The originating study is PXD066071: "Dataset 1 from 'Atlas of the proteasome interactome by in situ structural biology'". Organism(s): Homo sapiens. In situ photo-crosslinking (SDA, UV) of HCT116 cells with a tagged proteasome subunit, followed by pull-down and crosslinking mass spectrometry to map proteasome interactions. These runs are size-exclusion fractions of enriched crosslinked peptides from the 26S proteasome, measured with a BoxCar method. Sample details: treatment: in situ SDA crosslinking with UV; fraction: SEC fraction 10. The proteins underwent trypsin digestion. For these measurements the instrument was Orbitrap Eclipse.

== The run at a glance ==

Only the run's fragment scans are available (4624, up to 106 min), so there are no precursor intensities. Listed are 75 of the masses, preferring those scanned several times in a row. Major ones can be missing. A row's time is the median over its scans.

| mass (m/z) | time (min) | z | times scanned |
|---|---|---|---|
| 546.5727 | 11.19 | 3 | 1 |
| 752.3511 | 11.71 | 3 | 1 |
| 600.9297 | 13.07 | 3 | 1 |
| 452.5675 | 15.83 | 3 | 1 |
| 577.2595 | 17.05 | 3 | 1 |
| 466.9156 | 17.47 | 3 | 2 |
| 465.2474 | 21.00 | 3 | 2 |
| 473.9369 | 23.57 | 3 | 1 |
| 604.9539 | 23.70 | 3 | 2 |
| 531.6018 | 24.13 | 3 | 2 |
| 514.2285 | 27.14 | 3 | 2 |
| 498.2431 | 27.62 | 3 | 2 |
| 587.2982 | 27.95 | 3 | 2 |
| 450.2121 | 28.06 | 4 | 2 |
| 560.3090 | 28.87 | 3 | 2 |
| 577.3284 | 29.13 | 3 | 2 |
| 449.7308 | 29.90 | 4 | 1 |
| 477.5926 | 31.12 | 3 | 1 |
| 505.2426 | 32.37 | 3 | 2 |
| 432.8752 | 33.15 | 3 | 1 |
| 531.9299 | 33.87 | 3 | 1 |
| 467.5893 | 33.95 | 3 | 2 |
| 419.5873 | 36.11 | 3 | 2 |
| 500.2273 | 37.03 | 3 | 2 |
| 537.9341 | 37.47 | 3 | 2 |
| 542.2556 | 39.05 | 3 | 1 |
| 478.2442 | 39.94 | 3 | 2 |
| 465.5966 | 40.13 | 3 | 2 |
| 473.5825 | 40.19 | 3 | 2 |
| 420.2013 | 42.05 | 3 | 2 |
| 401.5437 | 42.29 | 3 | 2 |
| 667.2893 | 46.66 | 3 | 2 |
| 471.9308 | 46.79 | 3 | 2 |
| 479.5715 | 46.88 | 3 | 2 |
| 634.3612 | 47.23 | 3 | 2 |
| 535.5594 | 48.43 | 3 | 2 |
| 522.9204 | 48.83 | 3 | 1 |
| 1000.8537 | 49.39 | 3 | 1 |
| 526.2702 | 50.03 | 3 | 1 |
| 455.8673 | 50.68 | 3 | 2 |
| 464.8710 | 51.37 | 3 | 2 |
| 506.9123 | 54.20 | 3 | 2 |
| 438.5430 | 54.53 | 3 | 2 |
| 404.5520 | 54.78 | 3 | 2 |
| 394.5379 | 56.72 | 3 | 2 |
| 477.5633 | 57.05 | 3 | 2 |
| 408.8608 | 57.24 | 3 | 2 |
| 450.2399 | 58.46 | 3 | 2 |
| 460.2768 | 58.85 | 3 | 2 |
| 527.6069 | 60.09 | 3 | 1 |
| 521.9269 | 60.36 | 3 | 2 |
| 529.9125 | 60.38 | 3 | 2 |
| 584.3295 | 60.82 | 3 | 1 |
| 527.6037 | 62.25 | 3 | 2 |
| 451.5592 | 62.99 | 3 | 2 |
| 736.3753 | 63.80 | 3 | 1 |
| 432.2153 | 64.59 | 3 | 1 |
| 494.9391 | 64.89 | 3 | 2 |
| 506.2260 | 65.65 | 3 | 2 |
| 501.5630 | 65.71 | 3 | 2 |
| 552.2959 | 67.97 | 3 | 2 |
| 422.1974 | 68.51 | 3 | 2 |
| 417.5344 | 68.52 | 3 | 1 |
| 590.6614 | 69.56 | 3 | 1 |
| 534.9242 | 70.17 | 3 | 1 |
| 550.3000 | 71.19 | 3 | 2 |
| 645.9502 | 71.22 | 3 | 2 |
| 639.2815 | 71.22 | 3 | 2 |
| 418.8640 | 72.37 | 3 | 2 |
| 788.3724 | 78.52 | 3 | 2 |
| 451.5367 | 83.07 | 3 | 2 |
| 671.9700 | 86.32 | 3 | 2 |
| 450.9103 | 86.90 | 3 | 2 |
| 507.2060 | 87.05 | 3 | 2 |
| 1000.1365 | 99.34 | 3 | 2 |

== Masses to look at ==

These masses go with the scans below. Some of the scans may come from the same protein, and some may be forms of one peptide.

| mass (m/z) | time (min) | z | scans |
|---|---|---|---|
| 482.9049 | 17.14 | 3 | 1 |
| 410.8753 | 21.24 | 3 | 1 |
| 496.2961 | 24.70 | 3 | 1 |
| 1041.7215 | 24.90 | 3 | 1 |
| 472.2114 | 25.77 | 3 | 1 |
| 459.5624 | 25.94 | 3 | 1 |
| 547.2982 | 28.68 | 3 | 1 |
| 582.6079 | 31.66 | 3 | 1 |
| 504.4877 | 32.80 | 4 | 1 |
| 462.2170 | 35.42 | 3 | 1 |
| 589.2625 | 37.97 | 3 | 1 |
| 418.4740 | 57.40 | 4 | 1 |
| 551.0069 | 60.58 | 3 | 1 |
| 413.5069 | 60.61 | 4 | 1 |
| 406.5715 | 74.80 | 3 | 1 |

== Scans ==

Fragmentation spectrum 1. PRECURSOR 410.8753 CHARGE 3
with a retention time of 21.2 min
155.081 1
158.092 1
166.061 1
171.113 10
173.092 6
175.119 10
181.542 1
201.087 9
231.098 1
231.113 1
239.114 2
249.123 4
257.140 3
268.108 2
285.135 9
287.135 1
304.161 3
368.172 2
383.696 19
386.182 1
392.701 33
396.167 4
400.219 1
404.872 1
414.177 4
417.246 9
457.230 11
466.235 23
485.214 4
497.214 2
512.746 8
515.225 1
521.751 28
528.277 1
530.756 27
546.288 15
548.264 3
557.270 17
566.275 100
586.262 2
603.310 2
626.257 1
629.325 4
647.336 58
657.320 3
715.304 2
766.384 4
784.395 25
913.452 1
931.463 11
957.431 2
Best match: VAEFHTELER
Probability: 99%
What each peak is: 175.119 y1, 304.161 y2, 417.246 y3, 546.288 y4, 647.336 y5, 784.395 y6, 392.701 y6 2+, 931.463 y7, 466.235 y7 2+, 530.756 y8 2+, 566.275 y9 2+, 171.113 b2, 158.092 y1-NH3, 287.135 y2-NH3, 400.219 y3-NH3, 528.277 y4-H2O, 629.325 y5-H2O, 766.384 y6-H2O, 383.696 y6-H2O 2+, 913.452 y7-H2O, 457.230 y7-H2O 2+, 521.751 y8-H2O 2+, 557.270 y9-H2O 2+, 404.872 p-H2O 3+, 173.092 AE-CO internal, 201.087 AE internal, 231.098 TE internal, 239.114 HT internal, 257.140 FH-CO internal, 285.135 FH internal, 368.172 FHT-H2O internal, 386.182 FHT internal, 396.167 EFH-H2O internal, 414.177 EFH internal, 485.214 AEFH internal, 515.225 EFHT internal

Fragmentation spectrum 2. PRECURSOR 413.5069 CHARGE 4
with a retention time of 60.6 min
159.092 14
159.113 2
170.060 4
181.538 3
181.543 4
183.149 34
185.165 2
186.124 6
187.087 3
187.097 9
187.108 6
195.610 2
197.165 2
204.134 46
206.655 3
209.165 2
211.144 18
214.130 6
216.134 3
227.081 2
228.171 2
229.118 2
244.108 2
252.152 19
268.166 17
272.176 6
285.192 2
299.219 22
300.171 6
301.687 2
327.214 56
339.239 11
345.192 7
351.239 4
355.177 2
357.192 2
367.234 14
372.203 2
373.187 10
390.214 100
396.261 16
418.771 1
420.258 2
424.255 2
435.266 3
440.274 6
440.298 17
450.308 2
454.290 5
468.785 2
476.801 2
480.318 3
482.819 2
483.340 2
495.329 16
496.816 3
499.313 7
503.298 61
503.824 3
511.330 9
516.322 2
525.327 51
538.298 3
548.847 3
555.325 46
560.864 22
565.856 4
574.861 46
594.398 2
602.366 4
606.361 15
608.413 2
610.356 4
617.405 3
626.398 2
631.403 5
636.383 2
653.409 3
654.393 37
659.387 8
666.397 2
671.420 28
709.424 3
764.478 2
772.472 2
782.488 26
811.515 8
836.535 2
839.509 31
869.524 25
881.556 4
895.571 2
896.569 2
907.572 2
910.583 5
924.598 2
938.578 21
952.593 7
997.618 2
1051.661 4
Best match: RGLIDVKPLGVIWGK
Probability: 99%
What each peak is: 204.134 y2, 390.214 y3, 195.610 y3 2+, 503.298 y4, 252.152 y4 2+, 602.366 y5, 301.687 y5 2+, 659.387 y6, 772.472 y7, 869.524 y8, 435.266 y8 2+, 997.618 y9, 499.313 y9 2+, 548.847 y10 2+, 606.361 y11 2+, 214.130 b2, 327.214 b3, 440.298 b4, 555.325 b5, 654.393 b6, 782.488 b7, 440.274 b8 2+, 496.816 b9 2+, 525.327 b10 2+, 574.861 b11 2+, 631.403 b12 2+, 186.124 y2-H2O, 187.108 y2-NH3, 372.203 y3-H2O, 373.187 y3-NH3, 187.097 y3-NH3 2+, 538.298 b5-NH3, 636.383 b6-H2O, 764.478 b7-H2O, 516.322 b10-H2O 2+, 565.856 b11-H2O 2+, 299.219 a3, 626.398 a6, 183.149 PL-CO internal, 211.144 PL internal, 228.171 VK internal, 229.118 ID internal, 244.108 WG internal, 268.166 PLG internal, 272.176 IW-CO internal, 300.171 IW internal, 339.239 KPL internal, 357.192 IWG internal, 367.234 PLGV internal, 396.261 KPLG internal, 480.318 PLGVI internal, 666.397 PLGVIW internal, 159.092 immonium W

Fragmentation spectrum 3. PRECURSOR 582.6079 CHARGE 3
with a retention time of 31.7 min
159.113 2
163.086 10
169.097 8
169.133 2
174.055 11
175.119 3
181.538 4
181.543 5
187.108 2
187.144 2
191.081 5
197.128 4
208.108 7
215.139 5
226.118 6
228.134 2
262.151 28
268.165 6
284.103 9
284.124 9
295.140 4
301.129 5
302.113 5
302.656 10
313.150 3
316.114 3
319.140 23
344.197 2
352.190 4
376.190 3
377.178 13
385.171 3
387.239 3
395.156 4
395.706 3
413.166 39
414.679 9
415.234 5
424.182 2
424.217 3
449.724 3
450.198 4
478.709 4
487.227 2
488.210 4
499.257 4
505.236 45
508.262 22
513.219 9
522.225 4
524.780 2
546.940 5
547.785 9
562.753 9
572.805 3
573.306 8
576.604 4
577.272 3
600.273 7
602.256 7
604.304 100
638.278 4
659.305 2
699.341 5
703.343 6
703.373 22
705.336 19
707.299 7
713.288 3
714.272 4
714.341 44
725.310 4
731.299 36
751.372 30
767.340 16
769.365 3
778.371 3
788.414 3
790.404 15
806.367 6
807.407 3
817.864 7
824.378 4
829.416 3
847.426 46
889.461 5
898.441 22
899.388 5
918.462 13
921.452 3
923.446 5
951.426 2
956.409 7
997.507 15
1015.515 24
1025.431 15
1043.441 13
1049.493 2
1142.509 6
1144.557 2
Best match: W(kyn)QPGEEPAGSVVQDSR
Probability: 90%
What each peak is: 175.119 y1, 262.151 y2, 377.178 y3, 505.236 y4, 604.304 y5, 302.656 y5 2+, 703.373 y6, 352.190 y6 2+, 790.404 y7, 395.706 y7 2+, 847.426 y8, 424.217 y8 2+, 918.462 y9, 1015.515 y10, 508.262 y10 2+, 1144.557 y11, 714.341 y14 2+, 778.371 y15 2+, 319.140 b2, 602.256 b5, 731.299 b6, 899.388 b8, 956.409 b9, 1043.441 b10, 1142.509 b11, 487.227 y4-H2O, 488.210 y4-NH3, 829.416 y8-H2O, 997.507 y10-H2O, 499.257 y10-H2O 2+, 705.336 y14-H2O 2+, 769.365 y15-H2O 2+, 301.129 b2-H2O, 302.113 b2-NH3, 713.288 b6-H2O, 714.272 b6-NH3, 1025.431 b10-H2O, 163.086 a1, 576.604 p-H2O 3+, 159.113 SV-CO internal, 169.097 PA internal, 187.108 SV internal, 226.118 QP internal, 228.134 VQ internal, 284.124 PGE internal, 313.150 PAGS internal, 316.114 GEE internal, 413.166 PGEE internal

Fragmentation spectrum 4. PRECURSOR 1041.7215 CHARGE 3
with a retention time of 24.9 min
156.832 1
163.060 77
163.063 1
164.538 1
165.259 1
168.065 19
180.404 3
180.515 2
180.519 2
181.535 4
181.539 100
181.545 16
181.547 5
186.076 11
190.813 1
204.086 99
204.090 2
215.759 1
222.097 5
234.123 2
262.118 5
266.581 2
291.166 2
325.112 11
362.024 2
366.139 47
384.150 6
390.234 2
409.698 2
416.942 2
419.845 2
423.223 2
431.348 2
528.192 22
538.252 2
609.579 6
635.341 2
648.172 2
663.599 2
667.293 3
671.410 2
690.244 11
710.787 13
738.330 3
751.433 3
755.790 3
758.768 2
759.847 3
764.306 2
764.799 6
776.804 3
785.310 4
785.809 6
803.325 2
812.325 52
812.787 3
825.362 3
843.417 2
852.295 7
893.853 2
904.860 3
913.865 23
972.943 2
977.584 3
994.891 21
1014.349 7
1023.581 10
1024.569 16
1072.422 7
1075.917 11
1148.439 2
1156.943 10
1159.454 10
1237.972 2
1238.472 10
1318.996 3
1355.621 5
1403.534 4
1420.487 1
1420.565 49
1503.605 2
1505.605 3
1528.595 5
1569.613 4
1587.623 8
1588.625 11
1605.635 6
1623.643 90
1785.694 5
Best match: N(HexNAc2Hex8)FSSC(cam)SAEDFEK
Probability: 90%
What each peak is: 423.223 y3, 538.252 y4, 667.293 y5, 738.330 y6, 825.362 y7, 1072.422 y9, 1159.454 y10, 262.118 b2, 234.123 a2, 168.065 ox HexNAc-2H2O, 186.076 ox HexNAc-H2O, 204.086 ox HexNAc, 366.139 ox HexHexNAc, 528.192 ox Hex2HexNAc, 609.579 Y2 3+, 663.599 Y3 3+, 710.787 Y0 2+, 812.325 Y1 2+, 913.865 Y2 2+, 994.891 Y3 2+, 1075.917 Y4 2+, 1156.943 Y5 2+, 1420.565 Y0, 1623.643 Y1

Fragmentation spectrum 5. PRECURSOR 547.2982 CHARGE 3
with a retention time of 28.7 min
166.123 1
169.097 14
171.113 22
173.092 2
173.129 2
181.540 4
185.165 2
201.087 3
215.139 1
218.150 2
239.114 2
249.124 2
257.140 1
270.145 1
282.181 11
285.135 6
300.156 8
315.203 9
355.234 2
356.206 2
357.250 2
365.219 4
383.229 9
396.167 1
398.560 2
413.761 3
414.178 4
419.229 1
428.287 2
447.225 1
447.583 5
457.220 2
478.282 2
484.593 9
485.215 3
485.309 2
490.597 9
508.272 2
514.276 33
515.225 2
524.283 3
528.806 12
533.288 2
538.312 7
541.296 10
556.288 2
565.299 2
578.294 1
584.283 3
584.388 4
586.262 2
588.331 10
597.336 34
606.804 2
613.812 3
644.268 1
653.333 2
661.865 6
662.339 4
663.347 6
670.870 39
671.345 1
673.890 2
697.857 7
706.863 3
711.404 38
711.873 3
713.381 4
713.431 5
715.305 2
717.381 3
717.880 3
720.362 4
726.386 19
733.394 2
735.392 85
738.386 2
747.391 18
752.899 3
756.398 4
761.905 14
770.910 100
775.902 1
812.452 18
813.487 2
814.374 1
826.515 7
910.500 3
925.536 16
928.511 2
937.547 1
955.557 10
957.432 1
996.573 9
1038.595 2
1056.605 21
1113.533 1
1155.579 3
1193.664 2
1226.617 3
Relative to scan 1, this peptide measures about 409.27 Da heavier. Recurring here: that scan's b2. Moved by the same mass: that scan's y1 to 584.388 (y5 here), y2 to 713.431 (y6 here), y3 to 826.515 (y7 here), y4 to 955.557 (y8 here), y5 to 1056.605 (y9 here).
Best match: VAEFHTELERLPAK
Probability: 99%
What each peak is: 218.150 y2, 315.203 y3, 428.287 y4, 584.388 y5, 713.431 y6, 826.515 y7, 413.761 y7 2+, 955.557 y8, 478.282 y8 2+, 1056.605 y9, 528.806 y9 2+, 1193.664 y10, 597.336 y10 2+, 670.870 y11 2+, 447.583 y11 3+, 735.392 y12 2+, 490.597 y12 3+, 770.910 y13 2+, 514.276 y13 3+, 171.113 b2, 300.156 b3, 447.225 b4, 584.283 b5, 814.374 b7, 606.804 b10 2+, 663.347 b11 2+, 711.873 b12 2+, 747.391 b13 2+, 937.547 y8-H2O, 1038.595 y9-H2O, 588.331 y10-H2O 2+, 661.865 y11-H2O 2+, 726.386 y12-H2O 2+, 761.905 y13-H2O 2+, 738.386 b13-H2O 2+, 419.229 a4, 556.288 a5, 541.296 p-H2O 3+, 169.097 PA internal, 173.092 AE-CO internal, 201.087 AE internal, 239.114 HT internal, 257.140 FH-CO internal, 282.181 LPA internal, 285.135 FH internal, 396.167 EFH-H2O internal, 414.178 EFH internal, 485.215 AEFH internal, 515.225 EFHT internal

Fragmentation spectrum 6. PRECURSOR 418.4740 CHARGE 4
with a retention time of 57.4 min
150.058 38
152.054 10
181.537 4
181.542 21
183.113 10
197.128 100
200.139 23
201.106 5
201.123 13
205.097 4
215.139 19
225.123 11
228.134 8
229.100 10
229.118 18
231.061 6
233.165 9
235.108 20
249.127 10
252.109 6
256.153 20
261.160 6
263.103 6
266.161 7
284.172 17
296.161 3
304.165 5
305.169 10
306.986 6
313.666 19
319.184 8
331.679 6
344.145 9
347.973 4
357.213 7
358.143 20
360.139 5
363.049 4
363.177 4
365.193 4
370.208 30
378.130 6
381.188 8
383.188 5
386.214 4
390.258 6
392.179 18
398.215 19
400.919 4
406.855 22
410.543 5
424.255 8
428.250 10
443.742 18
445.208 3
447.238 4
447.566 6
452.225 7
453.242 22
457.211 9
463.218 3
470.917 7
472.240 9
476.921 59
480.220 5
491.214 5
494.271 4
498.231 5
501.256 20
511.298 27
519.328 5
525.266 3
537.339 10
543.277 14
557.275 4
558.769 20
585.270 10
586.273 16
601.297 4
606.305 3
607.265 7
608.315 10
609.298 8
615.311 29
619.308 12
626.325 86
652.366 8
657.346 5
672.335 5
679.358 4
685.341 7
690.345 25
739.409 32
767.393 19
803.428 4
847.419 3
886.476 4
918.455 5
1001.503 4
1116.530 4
Best match: EIAKLDDFLDLNHK
Probability: 99%
What each peak is: 284.172 y2, 398.215 y3, 511.298 y4, 256.153 y4 2+, 626.325 y5, 313.666 y5 2+, 739.409 y6, 370.208 y6 2+, 886.476 y7, 443.742 y7 2+, 296.161 y7 3+, 1001.503 y8, 501.256 y8 2+, 1116.530 y9, 558.769 y9 2+, 615.311 y10 2+, 410.543 y10 3+, 679.358 y11 2+, 453.242 y11 3+, 476.921 y12 3+, 386.214 y13 4+, 266.161 y2-H2O, 381.188 y3-NH3, 494.271 y4-NH3, 608.315 y5-H2O, 609.298 y5-NH3, 606.305 y10-H2O 2+, 225.123 b2-H2O, 424.255 b4-H2O, 537.339 b5-H2O, 652.366 b6-H2O, 767.393 b7-H2O, 215.139 a2, 200.139 AK internal, 201.123 LD-CO internal, 228.134 LN internal, 229.118 LD internal, 231.061 DD internal, 233.165 FL-CO internal, 235.108 DF-CO internal, 252.109 NH internal, 261.160 FL internal, 263.103 DF internal, 344.145 LDD internal, 357.213 KLD internal, 365.193 LNH internal, 378.130 DDF internal, 428.250 AKLD internal, 472.240 KLDD internal, 480.220 DLNH internal, 491.214 LDDF internal

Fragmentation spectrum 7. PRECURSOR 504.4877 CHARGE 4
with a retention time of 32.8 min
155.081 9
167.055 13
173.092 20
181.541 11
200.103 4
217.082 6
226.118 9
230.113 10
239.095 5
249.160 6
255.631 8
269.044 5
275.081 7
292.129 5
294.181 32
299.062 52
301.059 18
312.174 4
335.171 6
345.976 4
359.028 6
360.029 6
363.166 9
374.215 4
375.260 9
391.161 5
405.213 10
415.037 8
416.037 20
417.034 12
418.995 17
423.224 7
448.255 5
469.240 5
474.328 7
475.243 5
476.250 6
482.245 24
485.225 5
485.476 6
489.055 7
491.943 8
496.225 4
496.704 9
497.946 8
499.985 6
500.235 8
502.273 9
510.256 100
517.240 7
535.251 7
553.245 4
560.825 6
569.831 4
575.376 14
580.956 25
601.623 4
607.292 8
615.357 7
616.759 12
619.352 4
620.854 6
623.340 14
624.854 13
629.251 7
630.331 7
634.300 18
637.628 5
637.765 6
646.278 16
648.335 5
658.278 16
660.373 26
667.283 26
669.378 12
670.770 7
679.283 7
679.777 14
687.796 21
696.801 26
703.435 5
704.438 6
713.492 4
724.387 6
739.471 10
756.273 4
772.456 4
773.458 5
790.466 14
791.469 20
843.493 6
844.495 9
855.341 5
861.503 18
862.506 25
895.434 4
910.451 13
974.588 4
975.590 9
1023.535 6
Best match: NC(cam)THQDVHLGETLSEFK
Probability: 99%
What each peak is: 294.181 y2, 423.224 y3, 510.256 y4, 255.631 y4 2+, 623.340 y5, 312.174 y5 2+, 724.387 y6, 910.451 y8, 1023.535 y9, 630.331 y11 2+, 580.956 y15 3+, 634.300 y16 3+, 275.081 b2, 756.273 b6, 855.341 b7, 496.704 b8 2+, 553.245 b9 2+, 646.278 b11 2+, 696.801 b12 2+, 405.213 y3-H2O, 637.765 b11-NH3 2+, 687.796 b12-H2O 2+, 499.985 p-H2O 4+, 500.235 p-NH3 4+

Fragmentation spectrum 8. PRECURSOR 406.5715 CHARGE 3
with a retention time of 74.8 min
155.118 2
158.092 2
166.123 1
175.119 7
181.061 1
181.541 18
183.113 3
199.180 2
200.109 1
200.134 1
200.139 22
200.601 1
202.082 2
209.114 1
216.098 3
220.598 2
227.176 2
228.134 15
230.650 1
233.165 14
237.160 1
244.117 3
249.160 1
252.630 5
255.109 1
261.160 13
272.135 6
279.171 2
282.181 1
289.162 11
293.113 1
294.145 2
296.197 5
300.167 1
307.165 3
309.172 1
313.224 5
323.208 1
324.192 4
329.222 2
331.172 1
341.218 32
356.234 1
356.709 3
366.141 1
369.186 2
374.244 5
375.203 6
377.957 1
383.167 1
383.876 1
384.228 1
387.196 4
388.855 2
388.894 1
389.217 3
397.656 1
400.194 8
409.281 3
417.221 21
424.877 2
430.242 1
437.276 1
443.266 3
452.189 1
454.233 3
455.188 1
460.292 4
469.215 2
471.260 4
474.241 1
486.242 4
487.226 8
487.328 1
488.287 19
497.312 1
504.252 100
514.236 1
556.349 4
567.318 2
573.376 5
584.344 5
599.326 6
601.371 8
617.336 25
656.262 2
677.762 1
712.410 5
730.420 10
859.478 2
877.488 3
Best match: NLLFLLSQNR
Probability: 99%
What each peak is: 175.119 y1, 289.162 y2, 417.221 y3, 209.114 y3 2+, 504.252 y4, 252.630 y4 2+, 617.336 y5, 309.172 y5 2+, 730.420 y6, 877.488 y7, 228.134 b2, 341.218 b3, 488.287 b4, 601.371 b5, 158.092 y1-NH3, 272.135 y2-NH3, 400.194 y3-NH3, 200.601 y3-NH3 2+, 486.242 y4-H2O, 487.226 y4-NH3, 244.117 y4-NH3 2+, 599.326 y5-H2O, 300.167 y5-H2O 2+, 712.410 y6-H2O, 356.709 y6-H2O 2+, 859.478 y7-H2O, 430.242 y7-H2O 2+, 323.208 b3-H2O, 324.192 b3-NH3, 471.260 b4-NH3, 584.344 b5-NH3, 200.139 a2, 313.224 a3, 460.292 a4, 573.376 a5, 199.180 LL-CO internal, 216.098 SQ internal, 227.176 LL internal, 233.165 LF-CO internal, 261.160 LF internal, 374.244 LLF internal, 487.328 LLFL internal

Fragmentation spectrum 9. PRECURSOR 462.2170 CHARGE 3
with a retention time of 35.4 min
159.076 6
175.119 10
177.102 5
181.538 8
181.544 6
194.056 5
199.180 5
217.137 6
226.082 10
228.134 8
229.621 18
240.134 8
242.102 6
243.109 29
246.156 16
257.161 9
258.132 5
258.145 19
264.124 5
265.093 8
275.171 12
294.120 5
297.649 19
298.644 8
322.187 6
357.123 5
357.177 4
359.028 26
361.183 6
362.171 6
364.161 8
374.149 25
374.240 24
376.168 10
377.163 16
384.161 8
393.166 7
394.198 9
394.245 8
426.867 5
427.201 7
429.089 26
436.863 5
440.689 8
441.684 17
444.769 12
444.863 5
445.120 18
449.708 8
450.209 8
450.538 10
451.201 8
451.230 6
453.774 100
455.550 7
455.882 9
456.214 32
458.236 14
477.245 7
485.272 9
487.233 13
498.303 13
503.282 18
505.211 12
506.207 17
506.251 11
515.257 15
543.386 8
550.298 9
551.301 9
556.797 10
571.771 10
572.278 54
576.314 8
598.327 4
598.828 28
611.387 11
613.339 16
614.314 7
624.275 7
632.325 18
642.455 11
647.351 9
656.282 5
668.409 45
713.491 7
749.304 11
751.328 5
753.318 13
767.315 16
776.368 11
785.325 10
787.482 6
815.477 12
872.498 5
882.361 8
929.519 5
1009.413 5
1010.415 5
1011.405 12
Best match: NQMLIEEEVQK plus an aluminium ion in place of three protons (+23.958 Da), site not determined
Probability: 90%
What each peak is: 275.171 y2, 374.240 y3, 503.282 y4, 632.325 y5, 785.325 y6, 393.166 y6 2+, 449.708 y7 2+, 506.251 y8 2+, 571.771 y9 2+, 243.109 b2, 374.149 b3, 487.233 b4, 753.318 b6, 882.361 b7, 1011.405 b8, 257.161 y2-H2O, 258.145 y2-NH3, 485.272 y4-H2O, 614.314 y5-H2O, 767.315 y6-H2O, 384.161 y6-H2O 2+, 226.082 b2-NH3, 357.123 b3-NH3, 456.214 p-H2O 3+, 357.177 EVQ internal, 450.209 y7 2+ iso1

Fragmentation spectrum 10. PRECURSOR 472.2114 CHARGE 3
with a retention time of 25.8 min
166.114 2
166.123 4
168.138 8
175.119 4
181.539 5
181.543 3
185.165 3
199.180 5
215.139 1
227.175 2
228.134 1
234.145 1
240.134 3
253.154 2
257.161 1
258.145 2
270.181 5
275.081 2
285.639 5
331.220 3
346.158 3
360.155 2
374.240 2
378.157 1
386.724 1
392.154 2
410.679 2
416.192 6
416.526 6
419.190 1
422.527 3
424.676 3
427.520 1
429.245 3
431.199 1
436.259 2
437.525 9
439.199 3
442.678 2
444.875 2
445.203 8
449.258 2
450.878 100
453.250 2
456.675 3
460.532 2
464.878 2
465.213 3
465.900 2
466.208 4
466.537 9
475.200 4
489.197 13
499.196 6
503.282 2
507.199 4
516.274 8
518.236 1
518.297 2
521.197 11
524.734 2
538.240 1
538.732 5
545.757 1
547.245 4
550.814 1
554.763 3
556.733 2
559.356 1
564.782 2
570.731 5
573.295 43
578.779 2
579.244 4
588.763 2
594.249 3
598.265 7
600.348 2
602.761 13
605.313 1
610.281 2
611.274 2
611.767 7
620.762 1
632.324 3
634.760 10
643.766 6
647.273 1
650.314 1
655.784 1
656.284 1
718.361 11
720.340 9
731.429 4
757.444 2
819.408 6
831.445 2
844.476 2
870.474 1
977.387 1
Best match: no peptide assigned

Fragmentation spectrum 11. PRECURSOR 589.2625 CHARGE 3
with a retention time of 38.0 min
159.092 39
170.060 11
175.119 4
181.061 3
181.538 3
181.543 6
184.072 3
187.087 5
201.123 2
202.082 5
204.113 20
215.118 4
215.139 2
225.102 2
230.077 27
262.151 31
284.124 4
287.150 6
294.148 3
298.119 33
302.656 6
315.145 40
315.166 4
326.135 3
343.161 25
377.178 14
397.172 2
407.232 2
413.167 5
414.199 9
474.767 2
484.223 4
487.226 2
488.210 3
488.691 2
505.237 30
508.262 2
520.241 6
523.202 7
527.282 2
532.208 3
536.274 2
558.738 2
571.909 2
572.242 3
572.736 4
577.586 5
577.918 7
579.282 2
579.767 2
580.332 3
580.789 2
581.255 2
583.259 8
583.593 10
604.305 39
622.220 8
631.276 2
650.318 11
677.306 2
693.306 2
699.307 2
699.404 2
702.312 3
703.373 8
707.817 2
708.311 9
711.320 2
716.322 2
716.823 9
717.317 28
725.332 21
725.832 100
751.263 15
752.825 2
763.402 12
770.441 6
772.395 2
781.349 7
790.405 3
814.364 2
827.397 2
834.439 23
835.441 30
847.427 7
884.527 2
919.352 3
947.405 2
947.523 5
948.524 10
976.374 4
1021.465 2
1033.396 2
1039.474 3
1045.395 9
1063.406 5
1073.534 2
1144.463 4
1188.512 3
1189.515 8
Against scan 3, the neutral mass is about 19.96 Da heavier. The peaks in common include that scan's y3, y4, y5, y5 2+, y6, y7, y8 and y10 2+. Shifted by that mass: scan 3's b5 to 622.220, b6 to 751.263, b8 to 919.352, b9 to 976.374, b10 to 1063.406.
Best match: WQPGEEPAGSVVQDSR plus an aluminium ion in place of three protons (+23.958 Da), site not determined
Probability: 90%
What each peak is: 175.119 y1, 262.151 y2, 377.178 y3, 505.237 y4, 604.305 y5, 302.656 y5 2+, 703.373 y6, 790.405 y7, 847.427 y8, 508.262 y10 2+, 315.145 b2, 622.220 b5, 751.263 b6, 919.352 b8, 976.374 b9, 1063.406 b10, 487.226 y4-H2O, 488.210 y4-NH3, 772.395 y7-H2O, 717.317 y14-H2O 2+, 781.349 y15-H2O 2+, 298.119 b2-NH3, 1045.395 b10-H2O, 1144.463 b11-H2O, 287.150 a2, 583.259 p-H2O 3+, 583.593 p-NH3 3+, 315.166 AGSV internal, 343.161 VQD internal, 159.092 immonium W

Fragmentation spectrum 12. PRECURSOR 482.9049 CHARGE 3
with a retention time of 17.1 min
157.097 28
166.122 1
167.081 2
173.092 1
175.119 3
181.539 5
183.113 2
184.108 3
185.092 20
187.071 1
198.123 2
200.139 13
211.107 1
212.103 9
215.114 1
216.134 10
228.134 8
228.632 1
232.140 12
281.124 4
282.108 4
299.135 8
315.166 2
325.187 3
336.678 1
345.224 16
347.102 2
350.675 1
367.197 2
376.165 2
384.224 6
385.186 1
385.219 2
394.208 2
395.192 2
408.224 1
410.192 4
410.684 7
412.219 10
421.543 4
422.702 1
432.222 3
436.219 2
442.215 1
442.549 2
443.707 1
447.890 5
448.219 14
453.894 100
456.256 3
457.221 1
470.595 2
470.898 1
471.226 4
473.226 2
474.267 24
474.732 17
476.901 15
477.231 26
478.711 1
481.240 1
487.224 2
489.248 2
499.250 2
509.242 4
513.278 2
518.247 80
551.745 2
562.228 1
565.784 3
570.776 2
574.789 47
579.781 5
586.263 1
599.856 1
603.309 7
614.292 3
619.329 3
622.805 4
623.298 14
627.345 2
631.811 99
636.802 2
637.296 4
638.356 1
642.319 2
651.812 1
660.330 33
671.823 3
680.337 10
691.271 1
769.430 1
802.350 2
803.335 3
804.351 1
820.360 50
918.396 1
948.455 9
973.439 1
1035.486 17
Best match: SPNLSKC(cam)GEELGR
Probability: 99%
What each peak is: 175.119 y1, 232.140 y2, 345.224 y3, 474.267 y4, 603.309 y5, 660.330 y6, 820.360 y7, 410.684 y7 2+, 948.455 y8, 474.732 y8 2+, 1035.486 y9, 518.247 y9 2+, 574.789 y10 2+, 631.811 y11 2+, 421.543 y11 3+, 680.337 y12 2+, 453.894 y12 3+, 185.092 b2, 299.135 b3, 412.219 b4, 499.250 b5, 627.345 b6, 422.702 b8 2+, 973.439 b9, 487.224 b9 2+, 551.745 b10 2+, 636.802 b12 2+, 215.114 y2-NH3, 456.256 y4-H2O, 228.632 y4-H2O 2+, 642.319 y6-H2O, 802.350 y7-H2O, 803.335 y7-NH3, 509.242 y9-H2O 2+, 565.784 y10-H2O 2+, 622.805 y11-H2O 2+, 623.298 y11-NH3 2+, 671.823 y12-NH3 2+, 167.081 b2-H2O, 281.124 b3-H2O, 282.108 b3-NH3, 394.208 b4-H2O, 395.192 b4-NH3, 481.240 b5-H2O, 385.186 b7-H2O 2+, 478.711 b9-NH3 2+, 157.097 a2, 384.224 a4, 476.901 p-H2O 3+, 477.231 p-NH3 3+, 184.108 PN-CO internal, 187.071 GE internal, 198.123 SK-H2O internal, 200.139 NL-CO internal, 212.103 PN internal, 216.134 SK internal, 228.134 NL internal, 315.166 NLS internal, 325.187 PNL internal, 347.102 C(cam)GE internal, 376.165 SKC(cam) internal, 489.248 LSKC(cam) internal

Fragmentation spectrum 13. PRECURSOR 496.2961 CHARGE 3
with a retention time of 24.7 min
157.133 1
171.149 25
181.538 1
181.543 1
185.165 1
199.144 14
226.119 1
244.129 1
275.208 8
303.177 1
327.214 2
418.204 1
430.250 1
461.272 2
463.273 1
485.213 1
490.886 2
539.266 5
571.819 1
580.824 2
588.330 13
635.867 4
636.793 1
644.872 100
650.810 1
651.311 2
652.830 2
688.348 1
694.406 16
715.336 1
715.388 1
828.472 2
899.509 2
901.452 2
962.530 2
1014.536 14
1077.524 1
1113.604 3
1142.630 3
Best match: VVLGRPGFSIADKK
Probability: 90%
What each peak is: 275.208 y2, 461.272 y4, 962.530 y9, 588.330 y11 2+, 644.872 y12 2+, 430.250 y12 3+, 694.406 y13 2+, 463.273 y13 3+, 199.144 b2, 635.867 y12-H2O 2+, 171.149 a2, 244.129 DK internal, 327.214 LGR internal

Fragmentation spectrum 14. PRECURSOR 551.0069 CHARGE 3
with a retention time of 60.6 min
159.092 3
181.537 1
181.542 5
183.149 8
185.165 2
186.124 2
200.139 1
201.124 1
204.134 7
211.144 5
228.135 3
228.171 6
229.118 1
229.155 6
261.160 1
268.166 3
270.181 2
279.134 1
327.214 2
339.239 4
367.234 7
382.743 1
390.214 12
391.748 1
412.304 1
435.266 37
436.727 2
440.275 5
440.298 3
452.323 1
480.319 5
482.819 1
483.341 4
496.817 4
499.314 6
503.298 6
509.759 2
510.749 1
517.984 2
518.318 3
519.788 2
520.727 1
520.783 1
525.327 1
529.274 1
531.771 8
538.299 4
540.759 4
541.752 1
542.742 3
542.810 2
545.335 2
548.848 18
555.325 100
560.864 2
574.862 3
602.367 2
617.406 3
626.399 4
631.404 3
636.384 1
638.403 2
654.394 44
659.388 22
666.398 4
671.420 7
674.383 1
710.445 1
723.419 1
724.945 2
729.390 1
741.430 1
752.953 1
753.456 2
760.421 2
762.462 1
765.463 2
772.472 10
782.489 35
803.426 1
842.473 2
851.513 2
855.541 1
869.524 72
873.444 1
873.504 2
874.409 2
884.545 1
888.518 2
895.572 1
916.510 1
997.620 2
Same neutral mass as scan 2, at another charge and at about the same time. The peaks in common include that scan's y5, y6, y7, y8, y8 2+, y9, y9 2+ and y10 2+.
Best match: RGLIDVKPLGVIWGK
Probability: 99%
What each peak is: 204.134 y2, 390.214 y3, 503.298 y4, 602.367 y5, 659.388 y6, 772.472 y7, 869.524 y8, 435.266 y8 2+, 997.620 y9, 499.314 y9 2+, 548.848 y10 2+, 327.214 b3, 440.298 b4, 555.325 b5, 654.394 b6, 782.489 b7, 391.748 b7 2+, 440.275 b8 2+, 496.817 b9 2+, 525.327 b10 2+, 574.862 b11 2+, 631.404 b12 2+, 752.953 b14 2+, 186.124 y2-H2O, 710.445 y13-H2O 2+, 538.299 b5-NH3, 636.384 b6-H2O, 765.463 b7-NH3, 382.743 b7-H2O 2+, 412.304 a4, 626.399 a6, 545.335 p-NH3 3+, 183.149 PL-CO internal, 201.124 ID-CO internal, 211.144 PL internal, 228.171 VK internal, 229.118 ID internal, 268.166 PLG internal, 270.181 LGV internal, 339.239 KPL internal, 367.234 PLGV internal, 480.319 PLGVI internal, 666.398 PLGVIW internal, 159.092 immonium W, 753.456 b14 2+ iso1

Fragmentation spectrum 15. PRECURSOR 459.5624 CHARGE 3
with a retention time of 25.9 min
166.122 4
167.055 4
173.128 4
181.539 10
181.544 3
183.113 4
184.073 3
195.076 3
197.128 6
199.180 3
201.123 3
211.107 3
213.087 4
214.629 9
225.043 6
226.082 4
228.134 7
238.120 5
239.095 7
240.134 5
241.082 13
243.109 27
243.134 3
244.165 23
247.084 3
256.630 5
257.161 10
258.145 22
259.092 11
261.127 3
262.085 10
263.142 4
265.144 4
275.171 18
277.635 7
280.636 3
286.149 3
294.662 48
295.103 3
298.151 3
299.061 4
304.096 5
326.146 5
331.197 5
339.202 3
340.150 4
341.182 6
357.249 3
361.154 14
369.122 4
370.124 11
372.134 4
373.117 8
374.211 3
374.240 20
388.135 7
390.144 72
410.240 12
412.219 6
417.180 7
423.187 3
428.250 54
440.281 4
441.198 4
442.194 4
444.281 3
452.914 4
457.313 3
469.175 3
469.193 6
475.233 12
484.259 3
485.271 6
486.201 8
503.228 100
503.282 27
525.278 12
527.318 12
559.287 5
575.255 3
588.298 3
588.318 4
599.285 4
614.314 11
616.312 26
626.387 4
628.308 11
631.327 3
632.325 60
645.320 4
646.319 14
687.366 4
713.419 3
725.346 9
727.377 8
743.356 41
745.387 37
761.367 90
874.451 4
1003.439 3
Against scan 9, this peptide measures about 7.96 Da lighter. The peaks in common include that scan's b2, y2, y3, y4 and y5. Shifted by that mass: scan 9's b8 to 1003.439.
Best match: NQM(ox)LIEEEVQK
Probability: 99%
What each peak is: 275.171 y2, 374.240 y3, 503.282 y4, 632.325 y5, 761.367 y6, 874.451 y7, 243.109 b2, 390.144 b3, 503.228 b4, 616.312 b5, 1003.439 b8, 257.161 y2-H2O, 258.145 y2-NH3, 485.271 y4-H2O, 614.314 y5-H2O, 743.356 y6-H2O, 226.082 b2-NH3, 326.146 b3-CH4SO, 372.134 b3-H2O, 373.117 b3-NH3, 486.201 b4-NH3, 599.285 b5-NH3, 475.233 a4, 588.318 a5, 228.134 VQ internal, 241.082 EE-H2O internal, 243.134 IE internal, 259.092 EE internal, 261.127 M(ox)L internal, 370.124 EEE-H2O internal, 374.211 M(ox)LI internal, 388.135 EEE internal

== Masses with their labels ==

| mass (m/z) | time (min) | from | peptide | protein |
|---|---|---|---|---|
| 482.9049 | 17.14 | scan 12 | SPNLSKC(cam)GEELGR | PSMD8 |
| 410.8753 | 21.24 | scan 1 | VAEFHTELER | PSMD8 |
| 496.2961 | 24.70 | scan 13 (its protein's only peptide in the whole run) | VVLGRPGFSIADKK | RPL11 (rests on one peptide) |
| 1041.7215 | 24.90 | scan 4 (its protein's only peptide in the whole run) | N(HexNAc2Hex8)FSSC(cam)SAEDFEK | ADAM9 (rests on one peptide) |
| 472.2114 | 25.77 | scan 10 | unassigned | - |
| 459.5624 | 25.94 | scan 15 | NQM(ox)LIEEEVQK | UCHL5 |
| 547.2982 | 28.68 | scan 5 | VAEFHTELERLPAK | PSMD8 |
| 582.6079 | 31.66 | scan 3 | W(kyn)QPGEEPAGSVVQDSR | UCHL5 |
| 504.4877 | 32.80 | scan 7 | NC(cam)THQDVHLGETLSEFK | UCHL5 |
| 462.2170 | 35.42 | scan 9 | NQMLIEEEVQK with an aluminium ion in place of three protons (+23.958 Da); the site is not settled | UCHL5 |
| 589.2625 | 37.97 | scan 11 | WQPGEEPAGSVVQDSR, carrying an aluminium ion in place of three protons (+23.958 Da) at an undetermined site | UCHL5 |
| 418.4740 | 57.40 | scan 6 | EIAKLDDFLDLNHK | UBLCP1 |
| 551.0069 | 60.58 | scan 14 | RGLIDVKPLGVIWGK | UBLCP1 |
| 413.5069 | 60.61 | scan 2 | RGLIDVKPLGVIWGK | UBLCP1 |
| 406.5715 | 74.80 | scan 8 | NLLFLLSQNR | PSMD8 |

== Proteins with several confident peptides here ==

- Scans 1, 5, 8 and 12: 4 peptides of 26S proteasome non-ATPase regulatory subunit 8 (PSMD8, P48556). These scans cover residues 106-118 and 195-218 of its 350 residues.
- Scans 2, 6 and 14: 2 peptides of Ubiquitin-like domain-containing CTD phosphatase 1 (UBLCP1, Q8WVY7). These scans cover residues 224-238 and 293-306 of its 318 residues.
- Scans 3, 7, 9, 11 and 15: 3 peptides of Ubiquitin carboxyl-terminal hydrolase isozyme L5 (UCHL5, Q9Y5K5). These scans cover residues 58-73, 99-115 and 267-277 of its 329 residues.